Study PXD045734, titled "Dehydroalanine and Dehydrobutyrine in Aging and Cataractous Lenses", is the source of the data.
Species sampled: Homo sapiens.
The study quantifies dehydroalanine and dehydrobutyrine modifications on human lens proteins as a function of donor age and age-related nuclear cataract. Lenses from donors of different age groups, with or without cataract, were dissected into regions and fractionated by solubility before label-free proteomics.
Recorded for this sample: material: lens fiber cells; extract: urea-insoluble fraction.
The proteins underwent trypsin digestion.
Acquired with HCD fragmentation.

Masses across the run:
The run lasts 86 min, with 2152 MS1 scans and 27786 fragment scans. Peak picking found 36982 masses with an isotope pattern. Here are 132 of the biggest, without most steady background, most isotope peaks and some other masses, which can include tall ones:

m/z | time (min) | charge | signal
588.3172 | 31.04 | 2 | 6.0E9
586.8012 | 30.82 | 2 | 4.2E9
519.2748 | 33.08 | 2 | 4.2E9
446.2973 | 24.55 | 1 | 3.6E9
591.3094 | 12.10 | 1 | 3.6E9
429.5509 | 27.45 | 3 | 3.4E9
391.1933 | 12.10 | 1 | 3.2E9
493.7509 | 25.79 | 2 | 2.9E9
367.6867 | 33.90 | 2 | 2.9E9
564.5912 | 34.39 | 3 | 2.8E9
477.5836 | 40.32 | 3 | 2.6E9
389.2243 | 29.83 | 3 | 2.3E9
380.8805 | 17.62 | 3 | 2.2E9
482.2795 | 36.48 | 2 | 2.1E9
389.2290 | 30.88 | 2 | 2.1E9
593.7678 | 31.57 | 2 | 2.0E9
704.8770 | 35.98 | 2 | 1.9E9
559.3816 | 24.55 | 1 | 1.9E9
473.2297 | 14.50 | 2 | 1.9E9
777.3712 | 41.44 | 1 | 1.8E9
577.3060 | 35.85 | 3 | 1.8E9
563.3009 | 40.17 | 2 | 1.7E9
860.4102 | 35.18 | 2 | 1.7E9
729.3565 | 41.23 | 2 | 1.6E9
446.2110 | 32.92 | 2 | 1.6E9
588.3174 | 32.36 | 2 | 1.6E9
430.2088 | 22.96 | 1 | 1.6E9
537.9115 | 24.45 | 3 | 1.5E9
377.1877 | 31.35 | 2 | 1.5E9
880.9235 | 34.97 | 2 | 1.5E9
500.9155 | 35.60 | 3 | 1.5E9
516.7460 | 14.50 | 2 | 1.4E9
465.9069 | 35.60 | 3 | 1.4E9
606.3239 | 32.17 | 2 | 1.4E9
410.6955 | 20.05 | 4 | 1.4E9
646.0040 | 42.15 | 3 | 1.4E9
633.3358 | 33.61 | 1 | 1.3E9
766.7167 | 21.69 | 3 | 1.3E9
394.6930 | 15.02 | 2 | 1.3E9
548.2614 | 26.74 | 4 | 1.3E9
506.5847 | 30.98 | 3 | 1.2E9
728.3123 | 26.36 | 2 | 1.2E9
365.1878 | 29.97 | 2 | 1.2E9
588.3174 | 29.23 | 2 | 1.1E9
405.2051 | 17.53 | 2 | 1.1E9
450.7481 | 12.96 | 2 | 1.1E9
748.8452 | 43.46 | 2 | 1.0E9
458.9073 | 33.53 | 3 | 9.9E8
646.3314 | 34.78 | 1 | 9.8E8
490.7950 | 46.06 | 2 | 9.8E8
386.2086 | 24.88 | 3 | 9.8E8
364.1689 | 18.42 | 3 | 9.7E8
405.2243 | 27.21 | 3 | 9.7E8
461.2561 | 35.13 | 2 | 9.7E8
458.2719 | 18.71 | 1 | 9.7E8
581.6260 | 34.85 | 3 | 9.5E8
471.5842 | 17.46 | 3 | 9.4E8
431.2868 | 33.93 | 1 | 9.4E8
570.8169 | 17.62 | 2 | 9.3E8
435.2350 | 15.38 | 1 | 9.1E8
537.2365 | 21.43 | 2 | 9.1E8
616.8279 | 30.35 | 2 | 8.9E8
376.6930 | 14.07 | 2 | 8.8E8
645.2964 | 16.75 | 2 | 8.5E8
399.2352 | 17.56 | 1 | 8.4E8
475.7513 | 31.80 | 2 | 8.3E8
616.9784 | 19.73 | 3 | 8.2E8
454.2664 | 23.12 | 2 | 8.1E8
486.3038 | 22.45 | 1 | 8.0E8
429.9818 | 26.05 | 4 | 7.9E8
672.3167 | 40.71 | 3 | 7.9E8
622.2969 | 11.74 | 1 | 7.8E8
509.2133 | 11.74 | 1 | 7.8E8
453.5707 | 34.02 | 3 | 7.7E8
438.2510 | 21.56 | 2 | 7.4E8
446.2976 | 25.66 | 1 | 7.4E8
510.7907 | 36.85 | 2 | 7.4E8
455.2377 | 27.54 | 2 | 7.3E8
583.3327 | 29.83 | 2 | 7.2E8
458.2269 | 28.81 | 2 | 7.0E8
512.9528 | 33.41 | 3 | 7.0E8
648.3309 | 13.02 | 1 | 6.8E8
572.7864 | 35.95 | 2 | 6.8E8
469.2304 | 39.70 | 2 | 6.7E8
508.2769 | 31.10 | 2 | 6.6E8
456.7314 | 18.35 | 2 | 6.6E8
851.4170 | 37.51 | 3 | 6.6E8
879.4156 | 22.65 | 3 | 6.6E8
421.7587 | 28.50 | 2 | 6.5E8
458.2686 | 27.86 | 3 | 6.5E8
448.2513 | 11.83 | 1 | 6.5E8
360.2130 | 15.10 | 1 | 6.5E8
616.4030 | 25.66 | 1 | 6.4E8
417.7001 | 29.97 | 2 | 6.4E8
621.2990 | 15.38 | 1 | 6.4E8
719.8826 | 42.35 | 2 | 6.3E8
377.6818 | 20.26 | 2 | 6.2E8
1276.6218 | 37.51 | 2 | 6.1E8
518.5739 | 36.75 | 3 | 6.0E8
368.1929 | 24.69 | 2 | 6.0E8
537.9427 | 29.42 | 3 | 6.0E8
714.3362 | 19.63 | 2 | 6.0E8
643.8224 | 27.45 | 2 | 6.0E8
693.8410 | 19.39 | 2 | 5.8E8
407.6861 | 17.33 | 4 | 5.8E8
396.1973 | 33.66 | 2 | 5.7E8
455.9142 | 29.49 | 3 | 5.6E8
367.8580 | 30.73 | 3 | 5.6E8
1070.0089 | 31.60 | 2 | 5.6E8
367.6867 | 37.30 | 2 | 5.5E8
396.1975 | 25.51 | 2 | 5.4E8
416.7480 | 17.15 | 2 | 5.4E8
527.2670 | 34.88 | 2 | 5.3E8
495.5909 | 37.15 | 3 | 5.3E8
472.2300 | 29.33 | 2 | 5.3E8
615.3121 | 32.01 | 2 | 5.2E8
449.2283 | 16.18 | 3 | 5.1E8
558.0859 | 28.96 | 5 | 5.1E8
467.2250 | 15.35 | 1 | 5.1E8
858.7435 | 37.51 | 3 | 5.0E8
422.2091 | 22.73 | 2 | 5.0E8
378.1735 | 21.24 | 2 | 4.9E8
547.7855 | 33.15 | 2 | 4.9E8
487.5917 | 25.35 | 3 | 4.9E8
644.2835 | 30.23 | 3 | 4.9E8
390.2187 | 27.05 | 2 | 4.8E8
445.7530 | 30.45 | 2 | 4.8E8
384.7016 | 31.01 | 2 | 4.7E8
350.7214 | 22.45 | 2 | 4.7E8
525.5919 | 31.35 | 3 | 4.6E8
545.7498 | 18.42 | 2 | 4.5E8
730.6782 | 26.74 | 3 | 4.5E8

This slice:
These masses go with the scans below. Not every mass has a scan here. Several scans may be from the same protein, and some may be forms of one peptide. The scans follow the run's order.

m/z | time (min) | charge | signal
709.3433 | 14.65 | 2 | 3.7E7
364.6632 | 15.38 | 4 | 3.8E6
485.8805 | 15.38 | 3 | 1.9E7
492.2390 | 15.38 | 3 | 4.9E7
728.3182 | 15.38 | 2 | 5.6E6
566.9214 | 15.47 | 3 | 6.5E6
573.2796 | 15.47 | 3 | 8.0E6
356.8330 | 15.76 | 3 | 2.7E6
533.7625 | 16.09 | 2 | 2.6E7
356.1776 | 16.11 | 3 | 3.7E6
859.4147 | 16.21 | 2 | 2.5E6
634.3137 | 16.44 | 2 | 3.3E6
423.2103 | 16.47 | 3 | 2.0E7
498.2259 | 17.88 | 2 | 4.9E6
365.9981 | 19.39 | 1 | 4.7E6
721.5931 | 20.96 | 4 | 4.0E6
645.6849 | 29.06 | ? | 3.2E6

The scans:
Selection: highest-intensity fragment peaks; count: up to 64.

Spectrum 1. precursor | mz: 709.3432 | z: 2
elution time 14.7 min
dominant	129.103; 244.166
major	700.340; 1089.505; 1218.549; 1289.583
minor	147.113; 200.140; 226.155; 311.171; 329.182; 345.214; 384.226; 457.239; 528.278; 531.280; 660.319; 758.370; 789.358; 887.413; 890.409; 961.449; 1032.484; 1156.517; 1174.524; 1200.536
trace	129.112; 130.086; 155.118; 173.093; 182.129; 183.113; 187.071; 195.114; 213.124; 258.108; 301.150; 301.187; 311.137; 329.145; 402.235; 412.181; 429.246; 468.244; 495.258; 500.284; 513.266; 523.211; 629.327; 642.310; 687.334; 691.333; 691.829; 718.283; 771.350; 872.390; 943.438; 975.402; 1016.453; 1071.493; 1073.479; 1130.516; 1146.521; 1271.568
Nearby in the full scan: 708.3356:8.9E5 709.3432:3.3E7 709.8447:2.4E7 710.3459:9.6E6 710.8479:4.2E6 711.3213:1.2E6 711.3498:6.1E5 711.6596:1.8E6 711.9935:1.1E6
Suggested sequence: KAEGAATEEEGTPK
Assignment confidence: 0.99
Not ruled out: none found
Ions assigned: y1-H2O+ = 129.10, y1-NH3+ = 130.09, y1+ = 147.11, internal-AT = 173.09, b2-H2O+ = 182.13, b2-NH3+ = 183.11, internal-EG = 187.07, b2+ = 200.14, y2-H2O+ = 226.16, y2+ = 244.17, internal-AEG = 258.11, internal-GAAT = 301.15, a3+ = 301.19, b3-H2O+ = 311.17, internal-AEGA = 329.15, b3+ = 329.18, y3+ = 345.21, y4-H2O+ = 384.23, y4+ = 402.24, a5+ = 429.25, b5+ = 457.24, a6+ = 500.28, y5-H2O+ = 513.27, b6+ = 528.28, y5+ = 531.28, b7+ = 629.33, y6-H2O+ = 642.31, y6+ = 660.32, precursor-H2O++ = 700.34, b8+ = 758.37, y7-H2O+ = 771.35, y7+ = 789.36, b9+ = 887.41, y8+ = 890.41, y9-H2O+ = 943.44, y9+ = 961.45, b10+ = 1016.45, y10+ = 1032.48, y11-H2O+ = 1071.49, b11+ = 1073.48, y11+ = 1089.51, a12+ = 1146.52, b12-H2O+ = 1156.52, b12+ = 1174.52, y12-H2O+ = 1200.54, y12+ = 1218.55, b13+ = 1271.57, y13+ = 1289.58

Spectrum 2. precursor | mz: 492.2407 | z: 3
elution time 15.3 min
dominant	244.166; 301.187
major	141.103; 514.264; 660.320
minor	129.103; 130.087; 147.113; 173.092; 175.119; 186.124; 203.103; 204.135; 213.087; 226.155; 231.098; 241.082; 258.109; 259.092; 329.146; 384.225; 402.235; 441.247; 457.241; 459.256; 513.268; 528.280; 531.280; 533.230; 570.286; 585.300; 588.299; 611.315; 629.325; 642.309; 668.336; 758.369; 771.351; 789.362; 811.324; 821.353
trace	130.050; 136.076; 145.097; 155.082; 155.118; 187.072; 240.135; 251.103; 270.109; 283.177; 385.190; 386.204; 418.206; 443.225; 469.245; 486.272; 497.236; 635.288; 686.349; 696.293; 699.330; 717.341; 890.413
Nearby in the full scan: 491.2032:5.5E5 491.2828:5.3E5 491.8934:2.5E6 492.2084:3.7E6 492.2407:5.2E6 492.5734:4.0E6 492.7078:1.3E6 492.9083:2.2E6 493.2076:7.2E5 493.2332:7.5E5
Compared with scan 1, this peptide measures about 57.03 Da heavier. Recurring here: scan 1's y1+, y2+, y4+, y5+, y6+, y7+ and y8+. Moved by the same mass: scan 1's b3+ to 386.20, b5+ to 514.26, b6+ to 585.30, b7+ to 686.35.
Suggested sequence: [Carbamidomethyl]-KAEGAATEEEGTPK
Assignment confidence: 0.75
Not ruled out: another sequence or form, 0.25
Ions assigned: y1-H2O+ = 129.10, y1-NH3+ = 130.09, y1+ = 147.11, b1+ = 186.12, y2-H2O+ = 226.16, b2-NH3+ = 240.14, y2+ = 244.17, internal-AEG = 258.11, internal-AEGA = 329.15, y4-H2O+ = 384.23, b3+ = 386.20, y4+ = 402.24, b4+ = 443.23, b5-NH3+ = 497.24, y5-H2O+ = 513.27, b5+ = 514.26, y5+ = 531.28, b6+ = 585.30, y6-H2O+ = 642.31, y6+ = 660.32, b7-H2O+ = 668.34, b7+ = 686.35, y7-H2O+ = 771.35, y7+ = 789.36, y8+ = 890.41

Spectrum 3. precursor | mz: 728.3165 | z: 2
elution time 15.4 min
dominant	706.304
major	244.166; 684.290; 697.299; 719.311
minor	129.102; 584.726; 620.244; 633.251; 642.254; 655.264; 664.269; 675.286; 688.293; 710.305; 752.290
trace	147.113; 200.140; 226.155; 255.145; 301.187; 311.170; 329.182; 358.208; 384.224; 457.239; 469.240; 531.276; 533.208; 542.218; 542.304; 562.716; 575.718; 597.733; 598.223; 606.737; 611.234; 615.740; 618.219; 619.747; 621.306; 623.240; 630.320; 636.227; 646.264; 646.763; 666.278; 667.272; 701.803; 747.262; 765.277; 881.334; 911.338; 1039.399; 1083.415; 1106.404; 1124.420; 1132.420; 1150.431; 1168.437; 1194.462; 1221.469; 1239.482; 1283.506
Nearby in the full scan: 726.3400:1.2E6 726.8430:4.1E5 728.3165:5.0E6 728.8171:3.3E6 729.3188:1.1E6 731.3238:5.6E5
Against scan 1, this peptide measures about 37.95 Da heavier. Recurring here: that scan's b2+, b3+, b5+, y1+, y2+ and y5+.
Suggested sequence: KAEGAATEEEGTPK with a calcium ion in place of two protons (+37.947 Da) (unlocalised)
Assignment confidence: 0.90
Not ruled out: none found
Ions assigned: y1-H2O+ = 129.10, y1+ = 147.11, b2+ = 200.14, y2-H2O+ = 226.16, y2+ = 244.17, a3+ = 301.19, b3-H2O+ = 311.17, b3+ = 329.18, y4-H2O+ = 384.22, b5+ = 457.24, y5+ = 531.28, b12-H2O++ = 597.73, b12-NH3++ = 598.22, b12++ = 606.74, y12-H2O++ = 619.75, b13-H2O++ = 646.26, b13-H2O++ 13C = 646.76, b13++ = 655.26, y13++ = 664.27, precursor-H2O++ = 719.31, y8-NH3+ = 911.34, b12-H2O+ = 1194.46

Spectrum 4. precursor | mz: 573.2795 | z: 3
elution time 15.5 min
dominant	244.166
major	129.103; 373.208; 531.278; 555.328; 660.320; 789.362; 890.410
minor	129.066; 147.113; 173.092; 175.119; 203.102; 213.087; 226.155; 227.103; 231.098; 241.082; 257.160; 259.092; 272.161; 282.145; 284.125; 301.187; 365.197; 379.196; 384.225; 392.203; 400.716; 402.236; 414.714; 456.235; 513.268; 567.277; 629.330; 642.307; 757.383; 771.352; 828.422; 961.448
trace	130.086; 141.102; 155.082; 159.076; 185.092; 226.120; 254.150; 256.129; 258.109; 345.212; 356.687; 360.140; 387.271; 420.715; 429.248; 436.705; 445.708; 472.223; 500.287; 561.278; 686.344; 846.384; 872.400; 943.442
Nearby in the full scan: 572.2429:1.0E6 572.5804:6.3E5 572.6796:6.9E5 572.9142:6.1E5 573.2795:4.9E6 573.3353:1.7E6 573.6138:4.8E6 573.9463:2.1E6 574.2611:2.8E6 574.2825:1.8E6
Against scan 1, this peptide measures about 300.14 Da heavier. The peaks in common include that scan's y2+, y3+, y4+, y5+, y6+, y7+, y8+ and y9+. Moved by the same mass: scan 1's b2+ to 500.29 (b4+ here), b3+ to 629.33 (b5+ here), b5+ to 757.38 (b7+ here), b6+ to 828.42 (b8+ here).
Suggested sequence: [Carbamidomethyl]-DKKAEGAATEEEGTPK
Assignment confidence: 0.65
Not ruled out: DKK[Carbamidomethyl]AEGAATEEEGTPK, 0.05; another sequence or form, 0.30
Ions assigned, assuming the first: internal-GA = 129.07, y1-H2O+ = 129.10, y1-NH3+ = 130.09, y1+ = 147.11, internal-AT-H2O = 155.08, internal-GT = 159.08, internal-AT = 173.09, internal-TE-CO = 203.10, internal-TE-H2O = 213.09, y2-H2O+ = 226.16, internal-TE = 231.10, internal-EE-H2O = 241.08, y2+ = 244.17, internal-GTP = 256.13, internal-AEG = 258.11, internal-EE = 259.09, b2-NH3+ = 284.13, y3+ = 345.21, internal-TEE = 360.14, b7++ = 379.20, y4-H2O+ = 384.23, y4+ = 402.24, b8++ = 414.71, b3+ = 429.25, y8-H2O++ = 436.71, y8++ = 445.71, b9-H2O++ = 456.24, y9-H2O++ = 472.22, b4+ = 500.29, y5-H2O+ = 513.27, y5+ = 531.28, precursor-H2O+++ = 567.28, b5+ = 629.33, y6-H2O+ = 642.31, y6+ = 660.32, b6+ = 686.34, b7+ = 757.38, y7-H2O+ = 771.35, y7+ = 789.36, b8+ = 828.42, y8-H2O+ = 872.40, y8+ = 890.41, y9-H2O+ = 943.44, y9+ = 961.45

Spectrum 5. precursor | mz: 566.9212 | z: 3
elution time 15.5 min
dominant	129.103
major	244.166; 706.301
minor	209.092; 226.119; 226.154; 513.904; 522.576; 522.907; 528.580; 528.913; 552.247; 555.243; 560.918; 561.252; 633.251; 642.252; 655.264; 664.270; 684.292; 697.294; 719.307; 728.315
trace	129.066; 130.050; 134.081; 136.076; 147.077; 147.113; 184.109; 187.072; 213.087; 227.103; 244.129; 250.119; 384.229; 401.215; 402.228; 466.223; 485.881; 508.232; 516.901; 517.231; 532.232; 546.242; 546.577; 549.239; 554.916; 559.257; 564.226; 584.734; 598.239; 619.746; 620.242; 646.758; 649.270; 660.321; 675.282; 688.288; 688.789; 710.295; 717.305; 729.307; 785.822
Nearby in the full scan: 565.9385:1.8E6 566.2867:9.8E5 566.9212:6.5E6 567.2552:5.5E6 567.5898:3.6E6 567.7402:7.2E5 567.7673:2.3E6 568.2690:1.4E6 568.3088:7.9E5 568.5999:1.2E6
Suggested sequence: DKKAEGAATEEEGTPK + a calcium ion in place of two protons (+37.947 Da) (site open)
Assignment confidence: 0.40
Not ruled out: another sequence or form, 0.60
Ions assigned: y1-H2O+ = 129.10, y1+ = 147.11, b2-H2O+ = 226.12, y2-H2O+ = 226.15, b2-NH3+ = 227.10, b2+ = 244.13, y2+ = 244.17, y4-H2O+ = 384.23, y4+ = 402.23, y14+++ = 485.88, y10-NH3++ = 508.23, y15+++ = 528.58, y15+++ 13C = 528.91, precursor-H2O+++ = 560.92, precursor-NH3+++ = 561.25, b11++ = 584.73, y12-H2O++ = 619.75, y12-NH3++ = 620.24, b12++ = 649.27, y13-H2O++ = 655.26, y6+ = 660.32, y13++ = 664.27, y14++ = 728.32

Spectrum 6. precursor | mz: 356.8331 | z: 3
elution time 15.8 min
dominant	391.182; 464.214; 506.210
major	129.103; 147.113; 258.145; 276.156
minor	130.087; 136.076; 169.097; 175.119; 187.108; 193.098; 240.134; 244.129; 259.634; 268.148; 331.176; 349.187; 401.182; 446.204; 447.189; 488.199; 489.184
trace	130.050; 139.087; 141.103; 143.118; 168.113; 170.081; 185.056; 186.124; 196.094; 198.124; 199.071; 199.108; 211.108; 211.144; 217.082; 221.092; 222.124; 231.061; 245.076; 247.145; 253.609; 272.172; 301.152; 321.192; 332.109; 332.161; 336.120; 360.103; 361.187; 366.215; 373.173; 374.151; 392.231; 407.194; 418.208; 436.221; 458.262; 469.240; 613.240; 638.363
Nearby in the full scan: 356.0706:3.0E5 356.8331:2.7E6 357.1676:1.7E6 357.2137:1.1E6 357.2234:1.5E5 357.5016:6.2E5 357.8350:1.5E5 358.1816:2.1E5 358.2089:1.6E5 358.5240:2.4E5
Suggested sequence: KGYN[Deamidated]VN[Deamidated]DEK
Assignment confidence: 0.99
Not ruled out: none found
Ions assigned: y1-H2O+ = 129.10, y1-NH3+ = 130.09, Imm-Y = 136.08, y1+ = 147.11, b2-H2O+ = 168.11, b2-NH3+ = 169.10, b2+ = 186.12, internal-GY-CO = 193.10, y3++ = 196.09, internal-DE-CO = 217.08, internal-GY = 221.09, internal-N[Deamidated]D = 231.06, internal-DE = 245.08, y4++ = 253.61, y2-H2O+ = 258.15, y2+ = 276.16, a3+ = 321.19, b3-H2O+ = 331.18, b3-NH3+ = 332.16, internal-GYN[Deamidated] = 336.12, b3+ = 349.19, internal-N[Deamidated]DE = 360.10, y3-H2O+ = 373.17, y3+ = 391.18, a4+ = 436.22, b4-H2O+ = 446.20, b4-NH3+ = 447.19, b4+ = 464.21, y4-H2O+ = 488.20, y4-NH3+ = 489.18, y4+ = 506.21

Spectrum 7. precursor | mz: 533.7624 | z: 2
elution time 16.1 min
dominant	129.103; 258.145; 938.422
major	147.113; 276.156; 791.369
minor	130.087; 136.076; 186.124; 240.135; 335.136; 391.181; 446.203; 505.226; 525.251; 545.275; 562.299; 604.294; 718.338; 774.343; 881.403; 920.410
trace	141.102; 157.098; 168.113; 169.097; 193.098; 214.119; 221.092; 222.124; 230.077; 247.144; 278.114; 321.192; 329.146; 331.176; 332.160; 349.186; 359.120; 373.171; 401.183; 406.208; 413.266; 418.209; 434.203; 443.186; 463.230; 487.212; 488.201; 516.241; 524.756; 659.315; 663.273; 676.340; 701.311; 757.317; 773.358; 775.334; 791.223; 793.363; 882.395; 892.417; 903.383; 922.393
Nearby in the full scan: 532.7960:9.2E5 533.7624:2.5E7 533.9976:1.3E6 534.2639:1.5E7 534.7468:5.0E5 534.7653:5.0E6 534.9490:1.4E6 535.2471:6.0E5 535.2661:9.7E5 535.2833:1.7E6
Compared with scan 6, the neutral mass is about 1.97 Da lighter. Shared peaks include scan 6's b2+, b3+, y1+, y2+ and y3+.
Suggested sequence: KGYNVNDEK
Assignment confidence: 0.99
Not ruled out: none found
Ions assigned: y1-H2O+ = 129.10, y1-NH3+ = 130.09, Imm-Y = 136.08, y1+ = 147.11, b2-H2O+ = 168.11, b2-NH3+ = 169.10, b2+ = 186.12, internal-GY-CO = 193.10, internal-NV = 214.12, internal-GY = 221.09, internal-ND = 230.08, y2-H2O+ = 258.15, y2+ = 276.16, internal-YN = 278.11, a3+ = 321.19, internal-VND = 329.15, b3-H2O+ = 331.18, b3-NH3+ = 332.16, internal-GYN = 335.14, b3+ = 349.19, internal-NDE = 359.12, y3-H2O+ = 373.17, y3+ = 391.18, internal-GYNV = 434.20, internal-NVND = 443.19, b4-NH3+ = 446.20, b4+ = 463.23, y4-H2O+ = 487.21, y4-NH3+ = 488.20, y4+ = 505.23, precursor-H2O++ = 524.76, precursor-NH3++ = 525.25, b5-NH3+ = 545.28, b5+ = 562.30, y5+ = 604.29, b6-NH3+ = 659.32, b6+ = 676.34, y6-NH3+ = 701.31, y6+ = 718.34, b7-H2O+ = 773.36, b7-NH3+ = 774.34, b7+ = 791.37, y7+ = 881.40, a8+ = 892.42, b8-NH3+ = 903.38, b8+ = 920.41, y8+ = 938.42

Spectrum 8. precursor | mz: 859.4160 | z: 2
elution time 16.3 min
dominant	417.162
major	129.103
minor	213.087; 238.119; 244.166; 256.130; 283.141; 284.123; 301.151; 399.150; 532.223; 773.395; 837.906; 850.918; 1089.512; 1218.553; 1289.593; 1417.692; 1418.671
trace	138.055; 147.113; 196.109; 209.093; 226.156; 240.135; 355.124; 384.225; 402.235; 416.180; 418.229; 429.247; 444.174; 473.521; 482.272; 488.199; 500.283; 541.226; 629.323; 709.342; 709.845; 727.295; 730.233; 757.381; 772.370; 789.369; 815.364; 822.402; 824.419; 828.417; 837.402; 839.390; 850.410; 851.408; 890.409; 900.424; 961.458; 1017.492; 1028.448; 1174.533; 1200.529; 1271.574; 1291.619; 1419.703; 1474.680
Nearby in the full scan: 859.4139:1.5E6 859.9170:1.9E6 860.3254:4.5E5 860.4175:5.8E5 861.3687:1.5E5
Relative to scan 1, this peptide measures about 300.15 Da heavier. Recurring here: that scan's y2+, y4+, y7+, y8+, y9+, y11+, y12+ and y13+. Moved by the same mass: that scan's b2+ to 500.28 (b4+ here), b3+ to 629.32 (b5+ here), b5+ to 757.38 (b7+ here), b6+ to 828.42 (b8+ here), b12+ to 1474.68 (b14+ here).
Suggested sequence: [Carbamidomethyl]-DKKAEGAATEEEGTPK
Assignment confidence: 0.80
Not ruled out: D[Carbamidomethyl]KKAEGAATEEEGTPK, 0.05
Ions assigned, assuming the first: y1-H2O+ = 129.10, y1+ = 147.11, y2-H2O+ = 226.16, internal-GTP-H2O = 238.12, y2+ = 244.17, internal-GTP = 256.13, b2-H2O+ = 283.14, b2-NH3+ = 284.12, b2+ = 301.15, y4-H2O+ = 384.23, y4+ = 402.24, internal-EEGT = 417.16, b3+ = 429.25, b4-H2O+ = 482.27, b4+ = 500.28, b5+ = 629.32, y14++ = 709.34, y14++ 13C = 709.85, b7+ = 757.38, y15++ = 773.40, y7+ = 789.37, b8+ = 828.42, precursor-H2O++ = 850.41, precursor-NH3++ = 850.92, y8+ = 890.41, y9+ = 961.46, y11+ = 1089.51, y12-H2O+ = 1200.53, y12+ = 1218.55, y13-H2O+ = 1271.57, y13+ = 1289.59, y14+ = 1417.69, b14+ = 1474.68

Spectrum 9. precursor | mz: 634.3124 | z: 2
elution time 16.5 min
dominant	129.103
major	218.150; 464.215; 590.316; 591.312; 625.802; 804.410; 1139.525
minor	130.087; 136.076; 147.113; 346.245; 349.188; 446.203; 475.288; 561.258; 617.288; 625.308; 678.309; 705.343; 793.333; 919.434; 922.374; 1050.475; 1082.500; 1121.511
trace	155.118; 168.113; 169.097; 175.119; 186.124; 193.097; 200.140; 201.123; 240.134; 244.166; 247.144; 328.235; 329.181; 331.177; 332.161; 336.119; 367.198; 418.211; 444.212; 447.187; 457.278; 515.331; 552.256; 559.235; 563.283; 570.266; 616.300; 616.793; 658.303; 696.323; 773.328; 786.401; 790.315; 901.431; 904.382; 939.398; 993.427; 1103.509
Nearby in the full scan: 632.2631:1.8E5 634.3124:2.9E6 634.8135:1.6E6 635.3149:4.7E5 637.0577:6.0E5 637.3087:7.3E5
Compared with scan 6, this peptide measures about 199.13 Da heavier. Recurring here: scan 6's b2+, b3+, b4+ and y1+. Shifted by that mass: that scan's y2+ to 475.29 (y4+ here), y3+ to 590.32 (y5+ here), y4+ to 705.34 (y6+ here).
Suggested sequence: KGYN[Deamidated]VN[Deamidated]DEKAK
Assignment confidence: 0.99
Not ruled out: none found
Ions assigned: y1-H2O+ = 129.10, y1-NH3+ = 130.09, Imm-Y = 136.08, y1+ = 147.11, b2-H2O+ = 168.11, b2-NH3+ = 169.10, b2+ = 186.12, y2-H2O+ = 200.14, y2-NH3+ = 201.12, y2+ = 218.15, y3-H2O+ = 328.24, internal-EKA = 329.18, b3-H2O+ = 331.18, b3-NH3+ = 332.16, internal-GYN[Deamidated] = 336.12, y3+ = 346.25, b3+ = 349.19, internal-DEKA = 444.21, b4-H2O+ = 446.20, b4-NH3+ = 447.19, y4-H2O+ = 457.28, b4+ = 464.22, y4+ = 475.29, b10-H2O++ = 552.26, b10++ = 561.26, b5+ = 563.28, y10++ = 570.27, y5+ = 590.32, precursor-H2O++ = 625.31, precursor-NH3++ = 625.80, b6+ = 678.31, y6+ = 705.34, y7-H2O+ = 786.40, b7+ = 793.33, y7+ = 804.41, y8-H2O+ = 901.43, y8+ = 919.43, b8+ = 922.37, b9+ = 1050.48, y9+ = 1082.50, b10-H2O+ = 1103.51, b10+ = 1121.51, y10+ = 1139.53

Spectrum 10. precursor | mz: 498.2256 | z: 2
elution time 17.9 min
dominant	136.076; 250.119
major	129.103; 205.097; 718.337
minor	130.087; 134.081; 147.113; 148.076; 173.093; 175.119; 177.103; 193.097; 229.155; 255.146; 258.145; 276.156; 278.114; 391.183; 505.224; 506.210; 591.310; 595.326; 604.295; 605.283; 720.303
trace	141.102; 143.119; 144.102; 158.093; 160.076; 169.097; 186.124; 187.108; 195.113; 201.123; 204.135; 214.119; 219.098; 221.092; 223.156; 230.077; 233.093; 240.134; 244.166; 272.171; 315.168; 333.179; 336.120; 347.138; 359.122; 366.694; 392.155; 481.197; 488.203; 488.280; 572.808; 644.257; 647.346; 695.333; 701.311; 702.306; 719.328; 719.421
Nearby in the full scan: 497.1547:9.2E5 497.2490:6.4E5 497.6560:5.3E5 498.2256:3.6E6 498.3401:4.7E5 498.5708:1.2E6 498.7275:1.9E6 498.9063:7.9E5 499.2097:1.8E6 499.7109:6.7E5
Relative to scan 7, the neutral mass is about 71.07 Da lighter. Recurring here: scan 7's y1+, y2+, y3+, y4+, y5+ and y6+. Shifted by that mass: that scan's b3+ to 278.11 (b2+ here), b4+ to 392.16 (b3+ here).
Suggested sequence: [Carbamidomethyl]-GYNVNDEK
Assignment confidence: 0.70
Not ruled out: another sequence or form, 0.30
Ions assigned: y1-H2O+ = 129.10, y1-NH3+ = 130.09, Imm-Y = 136.08, y1+ = 147.11, internal-NV-CO = 186.12, internal-NV = 214.12, internal-ND = 230.08, a2+ = 250.12, y2-H2O+ = 258.15, y2+ = 276.16, b2+ = 278.11, internal-NDE = 359.12, y3+ = 391.18, b3+ = 392.16, y4-NH3+ = 488.20, y4+ = 505.22, y5+ = 604.30, y6-NH3+ = 701.31, y6+ = 718.34

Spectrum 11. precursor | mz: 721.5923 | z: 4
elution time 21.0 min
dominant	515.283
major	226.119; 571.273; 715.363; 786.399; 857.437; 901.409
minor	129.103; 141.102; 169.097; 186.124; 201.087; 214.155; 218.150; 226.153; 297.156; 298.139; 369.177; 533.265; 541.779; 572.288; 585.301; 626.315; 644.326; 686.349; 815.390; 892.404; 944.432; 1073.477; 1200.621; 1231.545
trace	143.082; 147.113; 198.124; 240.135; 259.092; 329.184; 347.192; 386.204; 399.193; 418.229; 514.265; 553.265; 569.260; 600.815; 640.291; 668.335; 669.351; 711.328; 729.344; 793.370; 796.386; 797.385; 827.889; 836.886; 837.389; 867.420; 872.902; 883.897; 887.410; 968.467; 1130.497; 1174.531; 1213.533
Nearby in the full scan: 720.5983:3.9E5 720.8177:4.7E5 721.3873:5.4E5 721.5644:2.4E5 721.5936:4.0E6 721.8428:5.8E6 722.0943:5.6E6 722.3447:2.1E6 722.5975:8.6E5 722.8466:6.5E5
Suggested sequence: not identified

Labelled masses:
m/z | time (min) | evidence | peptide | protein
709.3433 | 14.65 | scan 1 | KAEGAATEEEGTPK | BASP1
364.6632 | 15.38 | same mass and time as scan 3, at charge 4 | KAEGAATEEEGTPK plus a calcium ion in place of two protons (+37.947 Da), site not determined | BASP1
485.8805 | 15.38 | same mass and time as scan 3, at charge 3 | KAEGAATEEEGTPK + a calcium ion in place of two protons (+37.947 Da) (site open) | BASP1
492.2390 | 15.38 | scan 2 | [Carbamidomethyl]-KAEGAATEEEGTPK (uncertain) | BASP1, if the peptide is right
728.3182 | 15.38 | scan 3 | KAEGAATEEEGTPK and a calcium ion in place of two protons (+37.947 Da), position not fixed by the fragments | BASP1
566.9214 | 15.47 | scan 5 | DKKAEGAATEEEGTPK and a calcium ion in place of two protons (+37.947 Da), position not fixed by the fragments (only a guess) | BASP1, if the peptide is right
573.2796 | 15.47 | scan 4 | [Carbamidomethyl]-DKKAEGAATEEEGTPK (uncertain) | BASP1, if the peptide is right
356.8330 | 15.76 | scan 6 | KGYN[Deamidated]VN[Deamidated]DEK | BASP1
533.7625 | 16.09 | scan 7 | KGYNVNDEK | BASP1
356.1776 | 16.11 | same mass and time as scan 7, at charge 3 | KGYNVNDEK | BASP1
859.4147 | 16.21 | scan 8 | [Carbamidomethyl]-DKKAEGAATEEEGTPK (site uncertain) | BASP1
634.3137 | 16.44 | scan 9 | KGYN[Deamidated]VN[Deamidated]DEKAK | BASP1
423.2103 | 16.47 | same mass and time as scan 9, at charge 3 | KGYN[Deamidated]VN[Deamidated]DEKAK | BASP1
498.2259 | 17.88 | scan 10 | [Carbamidomethyl]-GYNVNDEK (uncertain) | BASP1, if the peptide is right
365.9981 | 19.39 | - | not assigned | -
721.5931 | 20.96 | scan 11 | not assigned | -
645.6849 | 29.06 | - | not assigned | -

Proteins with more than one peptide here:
- Scans 1, 3, 6, 7, 8 and 9: 4 peptides of Brain acid soluble protein 1 (BASP1, P80723). These scans cover residues 10-20 and 23-38 of its 227 residues. Scans 2, 4, 5 and 10 may belong here too.